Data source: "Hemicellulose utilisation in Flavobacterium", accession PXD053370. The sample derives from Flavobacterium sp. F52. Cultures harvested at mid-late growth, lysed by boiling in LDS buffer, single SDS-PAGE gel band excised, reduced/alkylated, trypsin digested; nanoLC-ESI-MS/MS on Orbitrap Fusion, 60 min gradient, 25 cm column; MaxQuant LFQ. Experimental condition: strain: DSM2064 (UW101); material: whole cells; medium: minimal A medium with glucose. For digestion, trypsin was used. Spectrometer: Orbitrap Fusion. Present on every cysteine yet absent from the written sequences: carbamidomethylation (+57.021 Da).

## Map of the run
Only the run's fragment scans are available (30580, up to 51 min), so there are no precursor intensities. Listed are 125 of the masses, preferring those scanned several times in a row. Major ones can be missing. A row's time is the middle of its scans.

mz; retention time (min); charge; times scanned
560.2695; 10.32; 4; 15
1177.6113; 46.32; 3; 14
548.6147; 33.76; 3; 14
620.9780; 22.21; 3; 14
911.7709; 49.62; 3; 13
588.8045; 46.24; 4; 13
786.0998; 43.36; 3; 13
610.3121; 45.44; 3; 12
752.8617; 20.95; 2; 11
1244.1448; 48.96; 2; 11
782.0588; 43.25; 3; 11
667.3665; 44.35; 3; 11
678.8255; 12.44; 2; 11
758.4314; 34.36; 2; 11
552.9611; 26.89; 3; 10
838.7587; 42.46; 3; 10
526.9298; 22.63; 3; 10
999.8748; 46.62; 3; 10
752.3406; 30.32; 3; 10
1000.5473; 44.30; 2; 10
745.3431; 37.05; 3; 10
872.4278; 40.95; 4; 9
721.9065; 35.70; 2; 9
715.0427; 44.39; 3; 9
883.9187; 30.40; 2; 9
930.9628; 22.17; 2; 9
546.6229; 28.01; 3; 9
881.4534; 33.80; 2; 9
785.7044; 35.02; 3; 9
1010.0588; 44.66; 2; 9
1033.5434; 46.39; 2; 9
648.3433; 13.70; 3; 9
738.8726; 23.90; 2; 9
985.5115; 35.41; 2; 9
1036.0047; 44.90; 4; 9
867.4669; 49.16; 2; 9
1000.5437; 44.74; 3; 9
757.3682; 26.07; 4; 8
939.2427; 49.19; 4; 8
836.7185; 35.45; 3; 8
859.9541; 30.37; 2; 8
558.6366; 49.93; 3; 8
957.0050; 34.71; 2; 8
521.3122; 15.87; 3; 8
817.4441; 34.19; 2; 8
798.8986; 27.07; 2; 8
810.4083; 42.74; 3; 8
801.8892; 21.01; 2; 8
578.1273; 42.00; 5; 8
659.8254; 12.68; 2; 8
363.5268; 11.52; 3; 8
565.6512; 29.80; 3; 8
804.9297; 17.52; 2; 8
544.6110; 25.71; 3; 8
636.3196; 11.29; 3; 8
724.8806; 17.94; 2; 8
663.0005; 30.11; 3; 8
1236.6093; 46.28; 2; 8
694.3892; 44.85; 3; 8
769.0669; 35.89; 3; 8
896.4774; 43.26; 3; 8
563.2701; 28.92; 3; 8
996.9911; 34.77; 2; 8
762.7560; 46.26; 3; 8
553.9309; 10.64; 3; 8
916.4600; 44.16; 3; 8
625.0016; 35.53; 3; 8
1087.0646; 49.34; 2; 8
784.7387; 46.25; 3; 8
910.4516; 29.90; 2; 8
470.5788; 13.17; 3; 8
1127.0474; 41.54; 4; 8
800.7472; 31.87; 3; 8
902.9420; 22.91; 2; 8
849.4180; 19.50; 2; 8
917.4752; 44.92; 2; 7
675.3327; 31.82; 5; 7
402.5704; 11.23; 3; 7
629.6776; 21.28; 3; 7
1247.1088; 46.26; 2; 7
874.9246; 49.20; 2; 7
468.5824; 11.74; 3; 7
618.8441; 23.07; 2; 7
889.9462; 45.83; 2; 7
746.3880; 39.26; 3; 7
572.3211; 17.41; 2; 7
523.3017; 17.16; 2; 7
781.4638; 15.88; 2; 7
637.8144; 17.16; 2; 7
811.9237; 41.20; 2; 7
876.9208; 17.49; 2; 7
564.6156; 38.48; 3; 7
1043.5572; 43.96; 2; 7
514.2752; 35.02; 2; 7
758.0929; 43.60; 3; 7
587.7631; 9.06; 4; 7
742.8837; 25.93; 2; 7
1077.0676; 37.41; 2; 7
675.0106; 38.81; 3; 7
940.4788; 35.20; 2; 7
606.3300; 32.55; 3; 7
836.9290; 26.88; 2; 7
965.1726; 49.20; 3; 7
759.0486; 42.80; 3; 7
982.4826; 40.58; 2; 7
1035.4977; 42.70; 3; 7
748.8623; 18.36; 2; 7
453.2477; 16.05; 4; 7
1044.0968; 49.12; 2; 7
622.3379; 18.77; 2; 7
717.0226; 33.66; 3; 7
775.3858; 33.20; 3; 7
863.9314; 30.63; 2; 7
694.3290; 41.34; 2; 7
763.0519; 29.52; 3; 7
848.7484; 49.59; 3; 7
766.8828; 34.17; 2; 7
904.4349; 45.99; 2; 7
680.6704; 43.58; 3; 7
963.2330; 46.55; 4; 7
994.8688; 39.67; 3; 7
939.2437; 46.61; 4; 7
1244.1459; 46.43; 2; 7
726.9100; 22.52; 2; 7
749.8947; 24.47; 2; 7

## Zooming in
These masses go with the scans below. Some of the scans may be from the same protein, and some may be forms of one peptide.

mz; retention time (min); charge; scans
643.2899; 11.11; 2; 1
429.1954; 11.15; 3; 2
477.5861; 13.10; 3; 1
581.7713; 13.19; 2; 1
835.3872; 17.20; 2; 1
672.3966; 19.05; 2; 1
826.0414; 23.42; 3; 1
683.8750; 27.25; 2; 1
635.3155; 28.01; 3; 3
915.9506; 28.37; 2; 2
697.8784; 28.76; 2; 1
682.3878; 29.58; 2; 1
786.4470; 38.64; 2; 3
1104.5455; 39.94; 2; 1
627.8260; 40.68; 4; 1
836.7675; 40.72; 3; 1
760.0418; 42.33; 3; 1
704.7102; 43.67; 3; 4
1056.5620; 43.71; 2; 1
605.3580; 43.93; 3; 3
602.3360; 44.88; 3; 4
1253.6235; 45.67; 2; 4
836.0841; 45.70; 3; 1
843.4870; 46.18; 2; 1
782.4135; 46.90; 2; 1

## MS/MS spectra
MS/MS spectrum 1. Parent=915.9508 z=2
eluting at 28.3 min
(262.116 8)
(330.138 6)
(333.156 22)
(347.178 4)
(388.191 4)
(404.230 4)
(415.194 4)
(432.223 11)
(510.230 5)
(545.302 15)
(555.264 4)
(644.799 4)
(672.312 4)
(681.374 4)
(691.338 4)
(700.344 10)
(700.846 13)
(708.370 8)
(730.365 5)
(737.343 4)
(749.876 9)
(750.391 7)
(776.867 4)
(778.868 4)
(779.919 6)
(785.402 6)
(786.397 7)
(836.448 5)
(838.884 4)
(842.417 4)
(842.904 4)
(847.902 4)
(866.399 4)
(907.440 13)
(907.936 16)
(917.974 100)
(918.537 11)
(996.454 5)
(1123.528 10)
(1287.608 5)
Interpreted peaks:
510.230 y4
866.399 y7
1123.528 y9
700.344 y11++
749.876 y12++
785.402 y13++
842.417 y14++
262.116 b2
333.156 b3
432.223 b4
545.302 b5
708.370 b6
330.138 y3-NH3
415.194 b4-NH3
691.338 b6-NH3
404.230 a4
907.440 p-NH3++
700.846 y11++ M+1
907.936 p-NH3++ M+1
Leading candidate: FNAVIYKEENLYGDR
Confidence: almost certain

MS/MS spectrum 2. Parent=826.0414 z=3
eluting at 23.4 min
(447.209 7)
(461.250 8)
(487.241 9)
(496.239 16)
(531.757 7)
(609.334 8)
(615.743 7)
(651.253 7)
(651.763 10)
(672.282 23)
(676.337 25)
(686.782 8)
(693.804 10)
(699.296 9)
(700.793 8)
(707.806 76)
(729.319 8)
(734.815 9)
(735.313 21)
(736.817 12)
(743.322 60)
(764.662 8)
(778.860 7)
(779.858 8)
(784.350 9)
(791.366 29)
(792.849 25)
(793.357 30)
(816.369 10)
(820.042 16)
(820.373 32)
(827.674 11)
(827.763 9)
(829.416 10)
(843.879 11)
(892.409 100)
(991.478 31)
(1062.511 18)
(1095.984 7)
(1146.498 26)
Interpreted peaks:
461.250 y4
676.337 y6
791.366 y7
892.409 y8
991.478 y9
496.239 y9++
1062.511 y10
531.757 y10++
1095.984 y20++
1146.498 y21++
764.662 y21+++
672.282 b12++
707.806 b13++
743.322 b14++
792.849 b15++
487.241 y9-H2O++
699.296 b13-NH3++
734.815 b14-NH3++
784.350 b15-NH3++
820.042 p-H2O+++
820.373 p-NH3+++
793.357 b15++ M+1
Leading candidate: AITDDQMHGPYNAAVTDNTTNAR
Confidence: highly likely

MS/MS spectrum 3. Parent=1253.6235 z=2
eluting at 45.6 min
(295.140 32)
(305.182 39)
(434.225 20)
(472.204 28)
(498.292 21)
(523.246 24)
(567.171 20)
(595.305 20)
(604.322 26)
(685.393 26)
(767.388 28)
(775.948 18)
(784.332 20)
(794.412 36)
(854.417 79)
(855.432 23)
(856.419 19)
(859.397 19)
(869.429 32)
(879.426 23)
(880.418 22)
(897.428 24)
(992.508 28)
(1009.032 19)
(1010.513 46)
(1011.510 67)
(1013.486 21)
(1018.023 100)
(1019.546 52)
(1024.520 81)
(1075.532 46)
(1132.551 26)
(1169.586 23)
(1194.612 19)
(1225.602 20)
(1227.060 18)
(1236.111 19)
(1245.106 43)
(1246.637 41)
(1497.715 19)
Interpreted peaks:
305.182 y3
434.225 y4
604.322 y6
767.388 y7
854.417 y8
1024.520 y10
1018.023 y19++
1075.532 y20++
472.204 b5
784.332 b8
897.428 b9
1010.513 b10
1009.032 y19-H2O++
879.426 b9-H2O
880.418 b9-NH3
992.508 b10-H2O
869.429 a9
1245.106 p-NH3++
Leading candidate: GGEIDPNTLISAWQGISYGIESAK
Confidence: highly likely

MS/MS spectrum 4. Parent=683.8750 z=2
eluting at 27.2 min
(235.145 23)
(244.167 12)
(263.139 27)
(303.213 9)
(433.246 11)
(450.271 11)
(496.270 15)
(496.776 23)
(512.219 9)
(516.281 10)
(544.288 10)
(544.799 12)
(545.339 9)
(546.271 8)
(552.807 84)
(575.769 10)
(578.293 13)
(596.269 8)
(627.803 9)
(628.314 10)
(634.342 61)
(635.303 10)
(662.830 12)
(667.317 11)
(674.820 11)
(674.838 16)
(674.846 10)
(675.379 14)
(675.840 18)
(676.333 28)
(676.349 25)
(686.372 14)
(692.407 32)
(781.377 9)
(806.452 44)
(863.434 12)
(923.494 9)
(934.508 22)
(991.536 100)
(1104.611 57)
Interpreted peaks:
303.213 y2
545.339 y4
692.407 y5
806.452 y6
934.508 y7
991.536 y8
496.270 y8++
1104.611 y9
552.807 y9++
634.342 y10++
263.139 b2
433.246 b4
675.379 y5-NH3
235.145 a2
Leading candidate: VYLGQNFELRK
Confidence: almost certain

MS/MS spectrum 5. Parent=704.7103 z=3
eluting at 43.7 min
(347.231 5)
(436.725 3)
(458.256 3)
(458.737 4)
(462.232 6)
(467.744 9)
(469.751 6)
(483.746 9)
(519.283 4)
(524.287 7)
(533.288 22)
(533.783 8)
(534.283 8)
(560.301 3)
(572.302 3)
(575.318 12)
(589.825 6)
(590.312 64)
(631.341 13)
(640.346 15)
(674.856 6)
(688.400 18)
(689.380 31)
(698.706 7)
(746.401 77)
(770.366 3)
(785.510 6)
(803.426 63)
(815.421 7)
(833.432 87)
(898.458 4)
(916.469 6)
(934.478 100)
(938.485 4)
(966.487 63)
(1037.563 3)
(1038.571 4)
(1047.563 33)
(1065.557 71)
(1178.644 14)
Interpreted peaks:
347.231 y3
533.288 y5
590.312 y6
689.380 y7
746.401 y8
833.432 y9
934.478 y10
467.744 y10++
1047.563 y11
524.287 y11++
462.232 b4
575.318 b5
688.400 b6
803.426 b7
966.487 b8
483.746 b8++
1065.557 b9
1178.644 b10
589.825 b10++
640.346 b11++
458.256 y4-H2O
572.302 y6-H2O
815.421 y9-H2O
916.469 y10-H2O
458.737 y10-H2O++
631.341 b11-H2O++
674.856 b12-H2O++
1037.563 a9
698.706 p-H2O+++
Leading candidate: KAFDLIDYVITSGVGGESIK
Confidence: almost certain

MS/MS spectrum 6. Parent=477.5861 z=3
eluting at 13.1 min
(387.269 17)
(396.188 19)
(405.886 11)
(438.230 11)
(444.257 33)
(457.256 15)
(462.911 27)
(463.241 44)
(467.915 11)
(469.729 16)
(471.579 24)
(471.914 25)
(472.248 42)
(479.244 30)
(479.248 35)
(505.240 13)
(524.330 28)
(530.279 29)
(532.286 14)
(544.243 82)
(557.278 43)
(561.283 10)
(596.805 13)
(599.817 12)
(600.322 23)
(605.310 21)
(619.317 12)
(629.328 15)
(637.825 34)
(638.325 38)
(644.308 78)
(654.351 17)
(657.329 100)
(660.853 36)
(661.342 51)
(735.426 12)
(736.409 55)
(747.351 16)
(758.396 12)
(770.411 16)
Interpreted peaks:
661.342 y6
444.257 y8++
530.279 y10++
405.886 y11+++
544.243 b5
657.329 b6
770.411 b7
557.278 y5-NH3
644.308 y6-NH3
599.817 y11-NH3++
471.579 p-H2O+++
471.914 p-NH3+++
472.248 p-NH3+++ M+1
Leading candidate: TNRGDLLSGGERR
Confidence: highly likely

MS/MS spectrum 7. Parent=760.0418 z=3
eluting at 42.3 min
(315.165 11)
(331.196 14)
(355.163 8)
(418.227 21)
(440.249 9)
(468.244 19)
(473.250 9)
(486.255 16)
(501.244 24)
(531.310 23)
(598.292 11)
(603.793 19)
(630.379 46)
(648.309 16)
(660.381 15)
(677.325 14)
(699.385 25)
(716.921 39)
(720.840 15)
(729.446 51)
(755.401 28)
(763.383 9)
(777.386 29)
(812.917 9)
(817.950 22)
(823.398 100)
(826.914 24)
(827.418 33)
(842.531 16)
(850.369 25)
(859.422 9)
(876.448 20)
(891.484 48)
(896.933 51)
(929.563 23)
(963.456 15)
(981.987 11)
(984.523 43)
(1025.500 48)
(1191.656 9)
Interpreted peaks:
859.422 y8
823.398 y14++
896.933 y15++
981.987 y17++
1025.500 y18++
486.255 b5
355.163 b4-H2O
468.244 b5-H2O
Leading candidate: EVSGLFPFEYIHVAGDEVNR
Confidence: highly likely

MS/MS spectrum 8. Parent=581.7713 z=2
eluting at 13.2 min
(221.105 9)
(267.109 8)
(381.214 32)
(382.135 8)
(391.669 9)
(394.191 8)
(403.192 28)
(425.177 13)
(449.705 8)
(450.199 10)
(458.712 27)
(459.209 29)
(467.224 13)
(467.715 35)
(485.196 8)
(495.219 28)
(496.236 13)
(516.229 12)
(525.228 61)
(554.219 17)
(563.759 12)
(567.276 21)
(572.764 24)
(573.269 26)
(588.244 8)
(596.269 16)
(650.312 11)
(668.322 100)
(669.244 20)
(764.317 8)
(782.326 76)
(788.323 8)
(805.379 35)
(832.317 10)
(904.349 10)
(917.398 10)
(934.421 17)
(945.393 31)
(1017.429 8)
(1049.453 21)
Interpreted peaks:
381.214 y3
496.236 y4
567.276 y5
668.322 y6
805.379 y7
403.192 y7++
934.421 y8
467.715 y8++
1049.453 y9
525.228 y9++
495.219 b4
596.269 b5
782.326 b7
391.669 b7++
945.393 b8
650.312 y6-H2O
394.191 y7-H2O++
917.398 y8-NH3
458.712 y8-H2O++
459.209 y8-NH3++
516.229 y9-H2O++
764.317 b7-H2O
467.224 a4
572.764 p-H2O++
267.109 internal-EH
382.135 internal-DEH
425.177 internal-HTAD
573.269 p-H2O++ M+1
Leading candidate: IDEHTADYAK
Confidence: almost certain

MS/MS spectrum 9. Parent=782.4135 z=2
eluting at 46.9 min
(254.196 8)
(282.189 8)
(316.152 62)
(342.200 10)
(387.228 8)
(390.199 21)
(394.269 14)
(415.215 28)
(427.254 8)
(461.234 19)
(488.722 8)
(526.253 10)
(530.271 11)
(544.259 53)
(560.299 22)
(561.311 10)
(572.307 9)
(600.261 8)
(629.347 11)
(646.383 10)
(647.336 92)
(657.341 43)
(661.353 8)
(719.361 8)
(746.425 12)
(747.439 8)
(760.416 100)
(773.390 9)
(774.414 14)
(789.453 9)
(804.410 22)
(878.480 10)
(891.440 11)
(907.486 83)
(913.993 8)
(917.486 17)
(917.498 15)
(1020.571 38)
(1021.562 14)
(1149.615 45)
Interpreted peaks:
390.199 y3
461.234 y4
560.299 y5
647.336 y6
760.416 y7
907.486 y8
1020.571 y9
1149.615 y10
316.152 b3
415.215 b4
544.259 b5
657.341 b6
804.410 b7
917.498 b8
526.253 b5-H2O
629.347 a6
342.200 internal-LVE
Leading candidate: SDLVELFLSVADQK
Confidence: almost certain

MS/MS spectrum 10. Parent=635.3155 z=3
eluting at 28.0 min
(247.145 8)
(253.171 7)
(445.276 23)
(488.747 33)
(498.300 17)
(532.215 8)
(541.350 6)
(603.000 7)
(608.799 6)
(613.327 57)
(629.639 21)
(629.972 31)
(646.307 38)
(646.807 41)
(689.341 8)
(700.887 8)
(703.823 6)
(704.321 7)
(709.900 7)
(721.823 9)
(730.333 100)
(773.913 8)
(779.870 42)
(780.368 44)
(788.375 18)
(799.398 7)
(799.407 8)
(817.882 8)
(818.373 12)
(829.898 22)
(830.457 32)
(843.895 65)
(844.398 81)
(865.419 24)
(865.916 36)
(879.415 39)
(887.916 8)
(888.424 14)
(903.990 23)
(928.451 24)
Interpreted peaks:
445.276 y4
689.341 y6
488.747 y8++
646.307 y10++
703.823 y11++
817.882 y13++
498.300 b4
613.327 b5
799.407 b6
928.451 b7
730.333 b11++
779.870 b12++
843.895 b13++
879.415 b14++
721.823 b11-NH3++
629.639 p-NH3+++
532.215 internal-MRED
629.972 p-NH3+++ M+1
646.807 y10++ M+1
704.321 y11++ M+1
780.368 b12++ M+1
844.398 b13++ M+1
Leading candidate: IRIDDWEMREDVQAK
Confidence: almost certain

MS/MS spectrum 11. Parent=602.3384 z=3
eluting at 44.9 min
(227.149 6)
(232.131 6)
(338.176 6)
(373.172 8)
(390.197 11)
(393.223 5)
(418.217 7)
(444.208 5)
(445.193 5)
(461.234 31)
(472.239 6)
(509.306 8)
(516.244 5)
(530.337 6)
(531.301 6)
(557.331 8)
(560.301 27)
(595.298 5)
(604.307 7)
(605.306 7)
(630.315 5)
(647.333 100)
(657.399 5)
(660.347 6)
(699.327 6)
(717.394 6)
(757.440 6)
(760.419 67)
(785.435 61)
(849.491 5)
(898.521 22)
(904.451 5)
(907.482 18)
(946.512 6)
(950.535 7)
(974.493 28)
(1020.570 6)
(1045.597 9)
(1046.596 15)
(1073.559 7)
Relative to scan 9, the neutral mass is about 241.18 Da heavier. The peaks in common include scan 9's y3, y4, y5, y6, y7, y8 and y9. Shifted by that mass: scan 9's b3 to 557.331 (b5 here), b5 to 785.435 (b7 here), b6 to 898.521 (b8 here), b7 to 1045.597 (b9 here).
Interpreted peaks:
390.197 y3
461.234 y4
560.301 y5
647.333 y6
760.419 y7
907.482 y8
1020.570 y9
557.331 b5
785.435 b7
393.223 b7++
898.521 b8
1045.597 b9
373.172 y3-NH3
444.208 y4-NH3
630.315 y6-NH3
757.440 a7
Leading candidate: LKSDLVELFLSVADQK
Confidence: almost certain
Likely interfering peptide: FKAGAELEGAVN (2+), giving b6 604.307, b7 717.394, b10 974.493, b11 1073.559

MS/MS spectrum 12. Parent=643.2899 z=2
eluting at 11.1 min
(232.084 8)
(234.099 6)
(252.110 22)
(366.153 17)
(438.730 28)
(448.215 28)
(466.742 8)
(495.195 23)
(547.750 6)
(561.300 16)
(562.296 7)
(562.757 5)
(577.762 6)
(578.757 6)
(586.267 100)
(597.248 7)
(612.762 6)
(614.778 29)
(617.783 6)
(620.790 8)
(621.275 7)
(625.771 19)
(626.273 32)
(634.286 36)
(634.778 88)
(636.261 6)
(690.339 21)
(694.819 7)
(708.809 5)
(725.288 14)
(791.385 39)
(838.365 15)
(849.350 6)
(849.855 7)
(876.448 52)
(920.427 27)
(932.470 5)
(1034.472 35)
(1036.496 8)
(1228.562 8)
Interpreted peaks:
448.215 y4
561.300 y5
690.339 y6
791.385 y7
920.427 y8
1034.472 y9
586.267 y10++
1228.562 y11
614.778 y11++
252.110 b3
366.153 b4
495.195 b5
725.288 b7
838.365 b8
577.762 y10-NH3++
234.099 b3-H2O
634.286 p-H2O++
634.778 p-NH3++
Leading candidate: GGHNETEIGTDR
Confidence: almost certain

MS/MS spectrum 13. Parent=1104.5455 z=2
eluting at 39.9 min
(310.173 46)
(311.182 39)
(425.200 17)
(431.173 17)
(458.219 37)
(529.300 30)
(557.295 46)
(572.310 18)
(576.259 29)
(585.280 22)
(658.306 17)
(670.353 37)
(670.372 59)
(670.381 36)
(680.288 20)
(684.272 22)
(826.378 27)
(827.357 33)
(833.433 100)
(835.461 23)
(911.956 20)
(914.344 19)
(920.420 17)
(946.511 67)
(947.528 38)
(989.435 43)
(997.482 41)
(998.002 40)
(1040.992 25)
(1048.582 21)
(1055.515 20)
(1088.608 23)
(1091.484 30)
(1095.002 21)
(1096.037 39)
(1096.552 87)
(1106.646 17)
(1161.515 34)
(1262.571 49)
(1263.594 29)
Interpreted peaks:
310.173 y2
425.200 y3
826.378 y7
989.435 y8
1161.515 y10
1262.571 y11
997.482 y17++
458.219 b4
557.295 b5
670.381 b6
833.433 b7
946.511 b8
1096.037 p-NH3++
Leading candidate: VDDKVLYLTATYGNMVDYK
Confidence: almost certain

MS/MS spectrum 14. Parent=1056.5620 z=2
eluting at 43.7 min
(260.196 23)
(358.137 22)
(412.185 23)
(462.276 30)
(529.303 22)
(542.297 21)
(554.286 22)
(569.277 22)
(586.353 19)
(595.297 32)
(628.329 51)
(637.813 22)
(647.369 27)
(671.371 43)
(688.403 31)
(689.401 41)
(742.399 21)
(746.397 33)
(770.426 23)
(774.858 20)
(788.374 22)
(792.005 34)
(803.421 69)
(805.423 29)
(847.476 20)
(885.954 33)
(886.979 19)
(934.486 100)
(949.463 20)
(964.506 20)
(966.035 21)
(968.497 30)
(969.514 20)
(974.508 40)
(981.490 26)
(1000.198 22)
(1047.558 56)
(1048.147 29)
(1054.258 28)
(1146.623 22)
Same neutral mass as scan 5, at another charge and at about the same time. Shared peaks include scan 5's b6, b7, y8, y10 and y11.
Interpreted peaks:
260.196 y2
746.397 y8
934.486 y10
1047.558 y11
1146.623 y12
688.403 b6
803.421 b7
671.371 b6-NH3
949.463 b8-NH3
974.508 b19-H2O++
Leading candidate: KAFDLIDYVITSGVGGESIK
Confidence: highly likely

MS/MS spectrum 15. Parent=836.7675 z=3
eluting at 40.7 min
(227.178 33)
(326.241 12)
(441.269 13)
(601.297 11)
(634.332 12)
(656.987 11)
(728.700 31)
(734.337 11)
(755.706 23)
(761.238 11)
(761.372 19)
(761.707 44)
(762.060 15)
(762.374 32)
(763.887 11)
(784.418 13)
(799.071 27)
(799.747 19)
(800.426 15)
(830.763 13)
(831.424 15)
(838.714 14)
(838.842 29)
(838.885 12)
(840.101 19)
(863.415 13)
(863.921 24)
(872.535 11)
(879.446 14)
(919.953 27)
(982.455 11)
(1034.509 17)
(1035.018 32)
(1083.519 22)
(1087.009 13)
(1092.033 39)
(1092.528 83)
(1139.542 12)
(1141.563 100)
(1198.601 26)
Interpreted peaks:
634.332 y10++
863.415 y14++
919.953 y15++
1034.509 y17++
1092.033 y18++
1141.563 y19++
761.372 y19+++
799.071 y20+++
227.178 b2
326.241 b3
441.269 b4
879.446 b15++
1083.519 y18-NH3++
830.763 p-H2O+++
761.707 y19+++ M+1
863.921 y14++ M+1
1035.018 y17++ M+1
1092.528 y18++ M+1
Leading candidate: ILVDTQLAEEEKEKMEQLFSK
Confidence: more likely than not
Close rivals: ILVDTQLAEEEKEKM[Oxidation]EQLFAK (less likely)
More than one sequence is compatible with the scan.

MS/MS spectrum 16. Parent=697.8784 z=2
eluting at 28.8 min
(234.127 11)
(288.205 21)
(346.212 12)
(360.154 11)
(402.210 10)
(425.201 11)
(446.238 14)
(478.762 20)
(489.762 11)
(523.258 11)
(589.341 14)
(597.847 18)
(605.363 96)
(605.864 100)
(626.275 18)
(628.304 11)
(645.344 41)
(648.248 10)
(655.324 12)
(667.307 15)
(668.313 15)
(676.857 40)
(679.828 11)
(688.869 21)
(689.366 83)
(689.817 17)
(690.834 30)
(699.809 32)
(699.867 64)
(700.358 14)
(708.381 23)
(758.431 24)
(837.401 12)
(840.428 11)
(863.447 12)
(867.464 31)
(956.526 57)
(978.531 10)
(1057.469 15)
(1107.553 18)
Interpreted peaks:
288.205 y2
863.447 y7
589.341 b5
978.531 b8
489.762 b8++
1107.553 b9
402.210 b3-NH3
688.869 p-H2O++
689.366 p-NH3++
Leading candidate: RVYLGQNFELR
Confidence: highly likely

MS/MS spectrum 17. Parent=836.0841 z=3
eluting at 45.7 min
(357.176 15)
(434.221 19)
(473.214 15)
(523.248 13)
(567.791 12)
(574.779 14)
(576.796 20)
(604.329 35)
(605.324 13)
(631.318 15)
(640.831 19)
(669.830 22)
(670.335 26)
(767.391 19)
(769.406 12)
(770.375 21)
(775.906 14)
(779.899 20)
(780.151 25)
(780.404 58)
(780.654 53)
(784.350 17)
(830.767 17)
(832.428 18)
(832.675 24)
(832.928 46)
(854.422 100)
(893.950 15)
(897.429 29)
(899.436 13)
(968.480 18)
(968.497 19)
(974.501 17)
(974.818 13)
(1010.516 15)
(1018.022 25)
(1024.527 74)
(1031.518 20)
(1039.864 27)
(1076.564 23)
The same neutral mass as scan 3, in a different charge state and at about the same time. Shared peaks include that scan's b9, b10, y4, y6, y7, y8, y10 and y19++.
Interpreted peaks:
434.221 y4
604.329 y6
767.391 y7
854.422 y8
1024.527 y10
576.796 y11++
669.830 y12++
1018.022 y19++
357.176 b4
784.350 b8
897.429 b9
1010.516 b10
567.791 y11-H2O++
473.214 internal-SAWQ
670.335 y12++ M+1
Leading candidate: GGEIDPNTLISAWQGISYGIESAK
Confidence: almost certain

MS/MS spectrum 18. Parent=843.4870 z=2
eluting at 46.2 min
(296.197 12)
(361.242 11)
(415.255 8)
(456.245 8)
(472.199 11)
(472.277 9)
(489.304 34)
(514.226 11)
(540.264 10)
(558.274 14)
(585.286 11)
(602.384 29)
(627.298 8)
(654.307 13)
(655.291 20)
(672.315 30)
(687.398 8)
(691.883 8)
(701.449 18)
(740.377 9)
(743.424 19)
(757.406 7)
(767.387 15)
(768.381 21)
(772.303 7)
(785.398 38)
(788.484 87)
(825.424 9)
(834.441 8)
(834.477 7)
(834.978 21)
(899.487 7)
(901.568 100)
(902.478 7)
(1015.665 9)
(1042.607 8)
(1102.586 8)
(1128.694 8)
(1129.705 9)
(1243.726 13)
Interpreted peaks:
361.242 y3
489.304 y4
602.384 y5
701.449 y6
788.484 y7
901.568 y8
1128.694 y10
1243.726 y11
743.424 y13++
558.274 b5
672.315 b6
785.398 b7
472.277 y4-NH3
296.197 b3-H2O
540.264 b5-H2O
654.307 b6-H2O
655.291 b6-NH3
767.387 b7-H2O
768.381 b7-NH3
757.406 a7
834.477 p-H2O++
834.978 p-NH3++
456.245 internal-DNIL
472.199 internal-IEDN
1129.705 y10 M+1
Leading candidate: LSIEDNILSVLQLTK
Confidence: almost certain

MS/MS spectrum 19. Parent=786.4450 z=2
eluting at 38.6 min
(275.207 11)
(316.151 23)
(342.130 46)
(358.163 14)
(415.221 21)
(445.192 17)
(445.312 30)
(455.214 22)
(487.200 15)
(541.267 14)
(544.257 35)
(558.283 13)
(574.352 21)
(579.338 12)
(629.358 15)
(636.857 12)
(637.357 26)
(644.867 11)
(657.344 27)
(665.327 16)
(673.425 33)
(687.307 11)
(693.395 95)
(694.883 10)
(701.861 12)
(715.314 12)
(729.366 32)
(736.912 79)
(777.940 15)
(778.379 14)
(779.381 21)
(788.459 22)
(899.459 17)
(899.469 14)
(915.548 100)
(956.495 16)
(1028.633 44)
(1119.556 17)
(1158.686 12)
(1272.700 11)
Interpreted peaks:
275.207 y2
445.312 y4
574.352 y5
673.425 y6
915.548 y8
1028.633 y9
579.338 y10++
1272.700 y11
636.857 y11++
693.395 y12++
736.912 y13++
415.221 b4
544.257 b5
657.344 b6
899.469 b8
777.940 p-NH3++
316.151 internal-SLD
358.163 internal-LDE
445.192 internal-SLDE
487.200 internal-DELE
Leading candidate: VSLDELELVEAVKK
Confidence: almost certain

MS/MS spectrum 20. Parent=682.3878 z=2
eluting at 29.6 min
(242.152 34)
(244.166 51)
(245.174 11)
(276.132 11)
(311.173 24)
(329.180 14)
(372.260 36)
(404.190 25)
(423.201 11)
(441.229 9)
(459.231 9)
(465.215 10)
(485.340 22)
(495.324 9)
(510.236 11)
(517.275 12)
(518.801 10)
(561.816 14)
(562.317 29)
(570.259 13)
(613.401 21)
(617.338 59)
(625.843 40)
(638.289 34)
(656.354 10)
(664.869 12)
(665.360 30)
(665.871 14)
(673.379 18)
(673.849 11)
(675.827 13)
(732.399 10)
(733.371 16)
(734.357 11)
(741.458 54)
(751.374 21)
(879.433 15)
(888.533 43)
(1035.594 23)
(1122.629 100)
Interpreted peaks:
244.166 y2
372.260 y3
485.340 y4
613.401 y5
741.458 y6
888.533 y7
1035.594 y8
1122.629 y9
561.816 y9++
625.843 y10++
242.152 b2
329.180 b3
751.374 b6
879.433 b7
617.338 y10-NH3++
311.173 b3-H2O
733.371 b6-H2O
734.357 b6-NH3
673.379 p-H2O++
276.132 internal-FQ
404.190 internal-FQQ
423.201 internal-FFQ
510.236 internal-QSFF
517.275 internal-FQQI
Leading candidate: LQSFFQQIKPK
Confidence: almost certain

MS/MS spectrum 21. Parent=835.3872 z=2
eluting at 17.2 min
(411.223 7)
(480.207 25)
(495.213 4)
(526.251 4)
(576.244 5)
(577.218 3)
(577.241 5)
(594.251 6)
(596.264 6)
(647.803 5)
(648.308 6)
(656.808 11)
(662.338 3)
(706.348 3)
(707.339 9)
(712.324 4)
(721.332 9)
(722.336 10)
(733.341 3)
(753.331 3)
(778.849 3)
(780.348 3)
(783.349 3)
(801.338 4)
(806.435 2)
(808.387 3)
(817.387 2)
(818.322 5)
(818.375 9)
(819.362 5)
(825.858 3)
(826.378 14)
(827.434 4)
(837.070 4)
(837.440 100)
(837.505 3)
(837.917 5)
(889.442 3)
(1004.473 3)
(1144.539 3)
Against scan 8, the neutral mass is about 507.23 Da heavier. The peaks in common include that scan's b4 and b5. Shifted by that mass, divided by the ion's charge: that scan's y7++ to 656.808 (y11++ here), y8++ to 721.332 (y12++ here), y9++ to 778.849 (y13++ here).
Interpreted peaks:
411.223 y3
526.251 y4
656.808 y11++
721.332 y12++
778.849 y13++
495.213 b4
596.264 b5
1144.539 b10
647.803 y11-H2O++
648.308 y11-NH3++
712.324 y12-H2O++
753.331 b13-H2O++
826.378 p-H2O++
Leading candidate: IDEHTADYAKDYTK
Confidence: almost certain

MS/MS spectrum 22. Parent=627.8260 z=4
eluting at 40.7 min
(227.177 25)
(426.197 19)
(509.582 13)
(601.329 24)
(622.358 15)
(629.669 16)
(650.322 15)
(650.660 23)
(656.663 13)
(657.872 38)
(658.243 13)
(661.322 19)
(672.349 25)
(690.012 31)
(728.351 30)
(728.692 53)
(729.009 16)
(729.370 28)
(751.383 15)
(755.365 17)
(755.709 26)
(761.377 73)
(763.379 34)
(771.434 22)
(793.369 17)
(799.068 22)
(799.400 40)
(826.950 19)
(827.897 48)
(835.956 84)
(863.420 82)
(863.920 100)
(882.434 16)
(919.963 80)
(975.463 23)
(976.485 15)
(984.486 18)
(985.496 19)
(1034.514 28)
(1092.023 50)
Interpreted peaks:
622.358 y5
882.434 y7
763.379 y12++
827.897 y13++
863.420 y14++
919.963 y15++
1034.514 y17++
690.012 y17+++
1092.023 y18++
728.351 y18+++
761.377 y19+++
799.068 y20+++
227.177 b2
672.349 b17+++
975.463 y16-NH3++
728.692 y18+++ M+1
799.400 y20+++ M+1
863.920 y14++ M+1
Leading candidate: ILVDTQLAEEEKEKMEQLFSK
Confidence: almost certain

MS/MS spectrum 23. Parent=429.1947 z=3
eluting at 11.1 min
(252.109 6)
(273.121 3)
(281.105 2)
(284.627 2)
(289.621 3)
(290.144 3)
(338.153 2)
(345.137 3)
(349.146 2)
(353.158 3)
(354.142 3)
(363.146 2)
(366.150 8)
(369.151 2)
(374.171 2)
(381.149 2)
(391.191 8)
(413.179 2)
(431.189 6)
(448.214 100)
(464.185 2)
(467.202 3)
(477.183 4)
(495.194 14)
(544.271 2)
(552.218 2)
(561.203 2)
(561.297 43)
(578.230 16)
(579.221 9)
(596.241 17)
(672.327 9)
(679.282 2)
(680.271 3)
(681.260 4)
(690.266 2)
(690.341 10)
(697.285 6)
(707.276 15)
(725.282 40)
Same neutral mass as scan 12, at another charge and at about the same time. Shared peaks include that scan's b3, b4, b5, b7, y4, y5 and y6.
Interpreted peaks:
290.144 y2
391.191 y3
448.214 y4
561.297 y5
690.341 y6
252.109 b3
366.150 b4
495.194 b5
596.241 b6
725.282 b7
363.146 b7++
273.121 y2-NH3
374.171 y3-NH3
431.189 y4-NH3
544.271 y5-NH3
672.327 y6-H2O
477.183 b5-H2O
578.230 b6-H2O
579.221 b6-NH3
289.621 b6-H2O++
707.276 b7-H2O
354.142 b7-H2O++
338.153 a4
467.202 a5
697.285 a7
345.137 internal-NET
381.149 internal-HNE
Leading candidate: GGHNETEIGTDR
Confidence: almost certain

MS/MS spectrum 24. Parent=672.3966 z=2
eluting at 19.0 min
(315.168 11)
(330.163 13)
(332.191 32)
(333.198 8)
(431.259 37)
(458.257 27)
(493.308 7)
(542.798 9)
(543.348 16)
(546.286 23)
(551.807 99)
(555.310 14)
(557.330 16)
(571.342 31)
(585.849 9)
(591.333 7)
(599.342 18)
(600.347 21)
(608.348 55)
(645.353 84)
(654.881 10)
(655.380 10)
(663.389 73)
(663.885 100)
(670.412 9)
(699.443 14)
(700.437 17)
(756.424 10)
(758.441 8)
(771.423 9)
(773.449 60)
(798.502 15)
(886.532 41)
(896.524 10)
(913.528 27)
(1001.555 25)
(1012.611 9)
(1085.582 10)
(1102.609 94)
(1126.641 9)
Interpreted peaks:
332.191 y3
431.259 y4
546.286 y5
645.353 y6
773.449 y7
886.532 y8
1001.555 y9
1102.609 y10
551.807 y10++
608.348 y11++
458.257 b4
571.342 b5
699.443 b6
798.502 b7
913.528 b8
1126.641 b10
599.342 b11++
315.168 y3-NH3
756.424 y7-NH3
1085.582 y10-NH3
542.798 y10-H2O++
555.310 b10-NH3++
543.348 a5
663.389 p-H2O++
663.885 p-NH3++
330.163 internal-ITD
Leading candidate: KITDLKVDVNAK
Confidence: almost certain

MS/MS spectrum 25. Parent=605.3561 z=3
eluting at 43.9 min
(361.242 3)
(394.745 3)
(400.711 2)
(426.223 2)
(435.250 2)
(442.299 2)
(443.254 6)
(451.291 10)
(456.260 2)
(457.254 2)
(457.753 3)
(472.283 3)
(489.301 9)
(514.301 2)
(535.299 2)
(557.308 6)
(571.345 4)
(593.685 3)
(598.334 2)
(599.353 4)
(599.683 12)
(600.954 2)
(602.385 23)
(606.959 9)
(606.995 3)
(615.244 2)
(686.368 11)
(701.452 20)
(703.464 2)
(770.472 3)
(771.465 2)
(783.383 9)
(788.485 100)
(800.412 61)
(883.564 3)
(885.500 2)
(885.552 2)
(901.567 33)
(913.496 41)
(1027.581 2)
Compared with scan 18, this peptide measures about 128.09 Da heavier. The peaks in common include that scan's y3, y4, y5, y6, y7 and y8. Shifted by that mass: scan 18's b5 to 686.368 (b6 here), b6 to 800.412 (b7 here), b7 to 913.496 (b8 here).
Interpreted peaks:
361.242 y3
489.301 y4
602.385 y5
701.452 y6
788.485 y7
394.745 y7++
901.567 y8
451.291 y8++
442.299 b4
571.345 b5
686.368 b6
800.412 b7
400.711 b7++
913.496 b8
457.254 b8++
557.308 b10++
770.472 y7-H2O
771.465 y7-NH3
883.564 y8-H2O
783.383 b7-NH3
598.334 b11-NH3++
885.500 a8
599.353 p-H2O+++
599.683 p-NH3+++
Leading candidate: KLSIEDNILSVLQLTK
Confidence: almost certain

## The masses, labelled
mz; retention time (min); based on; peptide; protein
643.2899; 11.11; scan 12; GGHNETEIGTDR; -
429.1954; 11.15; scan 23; GGHNETEIGTDR; -
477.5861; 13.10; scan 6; TNRGDLLSGGERR; ABC transporter-like protein (A0A1G5JCM5)
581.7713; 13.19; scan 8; IDEHTADYAK; PpiC-type peptidyl-prolyl cis-trans isomerase (A0A444W0T8)
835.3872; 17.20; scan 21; IDEHTADYAKDYTK; PpiC-type peptidyl-prolyl cis-trans isomerase (A0A444W0T8)
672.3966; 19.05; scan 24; KITDLKVDVNAK; -
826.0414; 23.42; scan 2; AITDDQMHGPYNAAVTDNTTNAR; -
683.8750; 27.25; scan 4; VYLGQNFELRK; ABC transporter-like protein (A0A1G5JCM5)
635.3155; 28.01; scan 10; IRIDDWEMREDVQAK; -
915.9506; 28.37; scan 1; FNAVIYKEENLYGDR; -
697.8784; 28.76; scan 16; RVYLGQNFELR; ABC transporter-like protein (A0A1G5JCM5)
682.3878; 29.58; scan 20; LQSFFQQIKPK; -
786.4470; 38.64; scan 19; VSLDELELVEAVKK; DNA mismatch repair protein MutS domain-containing protein (A0A444VYD3)
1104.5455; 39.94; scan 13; VDDKVLYLTATYGNMVDYK; -
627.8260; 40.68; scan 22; ILVDTQLAEEEKEKMEQLFSK; -
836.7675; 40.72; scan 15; ILVDTQLAEEEKEKMEQLFSK (uncertain); -
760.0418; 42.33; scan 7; EVSGLFPFEYIHVAGDEVNR; beta-N-acetylhexosaminidase (A0A444W5D4)
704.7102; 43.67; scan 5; KAFDLIDYVITSGVGGESIK; -
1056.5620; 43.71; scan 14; KAFDLIDYVITSGVGGESIK; -
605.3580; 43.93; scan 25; KLSIEDNILSVLQLTK; ABC transporter-like protein (A0A1G5JCM5)
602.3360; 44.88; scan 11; LKSDLVELFLSVADQK; purD
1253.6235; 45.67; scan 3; GGEIDPNTLISAWQGISYGIESAK; beta-N-acetylhexosaminidase (A0A444W5D4) (or a close relative)
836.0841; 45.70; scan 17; GGEIDPNTLISAWQGISYGIESAK; beta-N-acetylhexosaminidase (A0A444W5D4) (or a close relative)
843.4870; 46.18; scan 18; LSIEDNILSVLQLTK; ABC transporter-like protein (A0A1G5JCM5)
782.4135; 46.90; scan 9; SDLVELFLSVADQK; purD

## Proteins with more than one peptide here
- Scans 3, 7 and 17: 2 peptides of beta-N-acetylhexosaminidase (NU08_0305, A0A444W5D4, Flavobacterium anhuiense). These scans cover residues 308-327 and 379-402 of its 833 residues. 1 of the peptides could also come from a close relative.
- Scans 4, 6, 16, 18 and 25: 5 peptides of ABC transporter-like protein (lptB_1, A0A1G5JCM5, Flavobacterium anhuiense). These scans cover residues 91-106, 130-142 and 230-241 of its 246 residues.
- Scans 8 and 21: 2 peptides of PpiC-type peptidyl-prolyl cis-trans isomerase (NU08_1189, A0A444W0T8, Flavobacterium anhuiense). These scans cover residues 418-431 of its 476 residues.
- Scans 9 and 11: 2 peptides of Phosphoribosylamine--glycine ligase (purD, A0ABY0LBZ9, Flavobacterium anhuiense). These scans cover residues 306-321 of its 424 residues.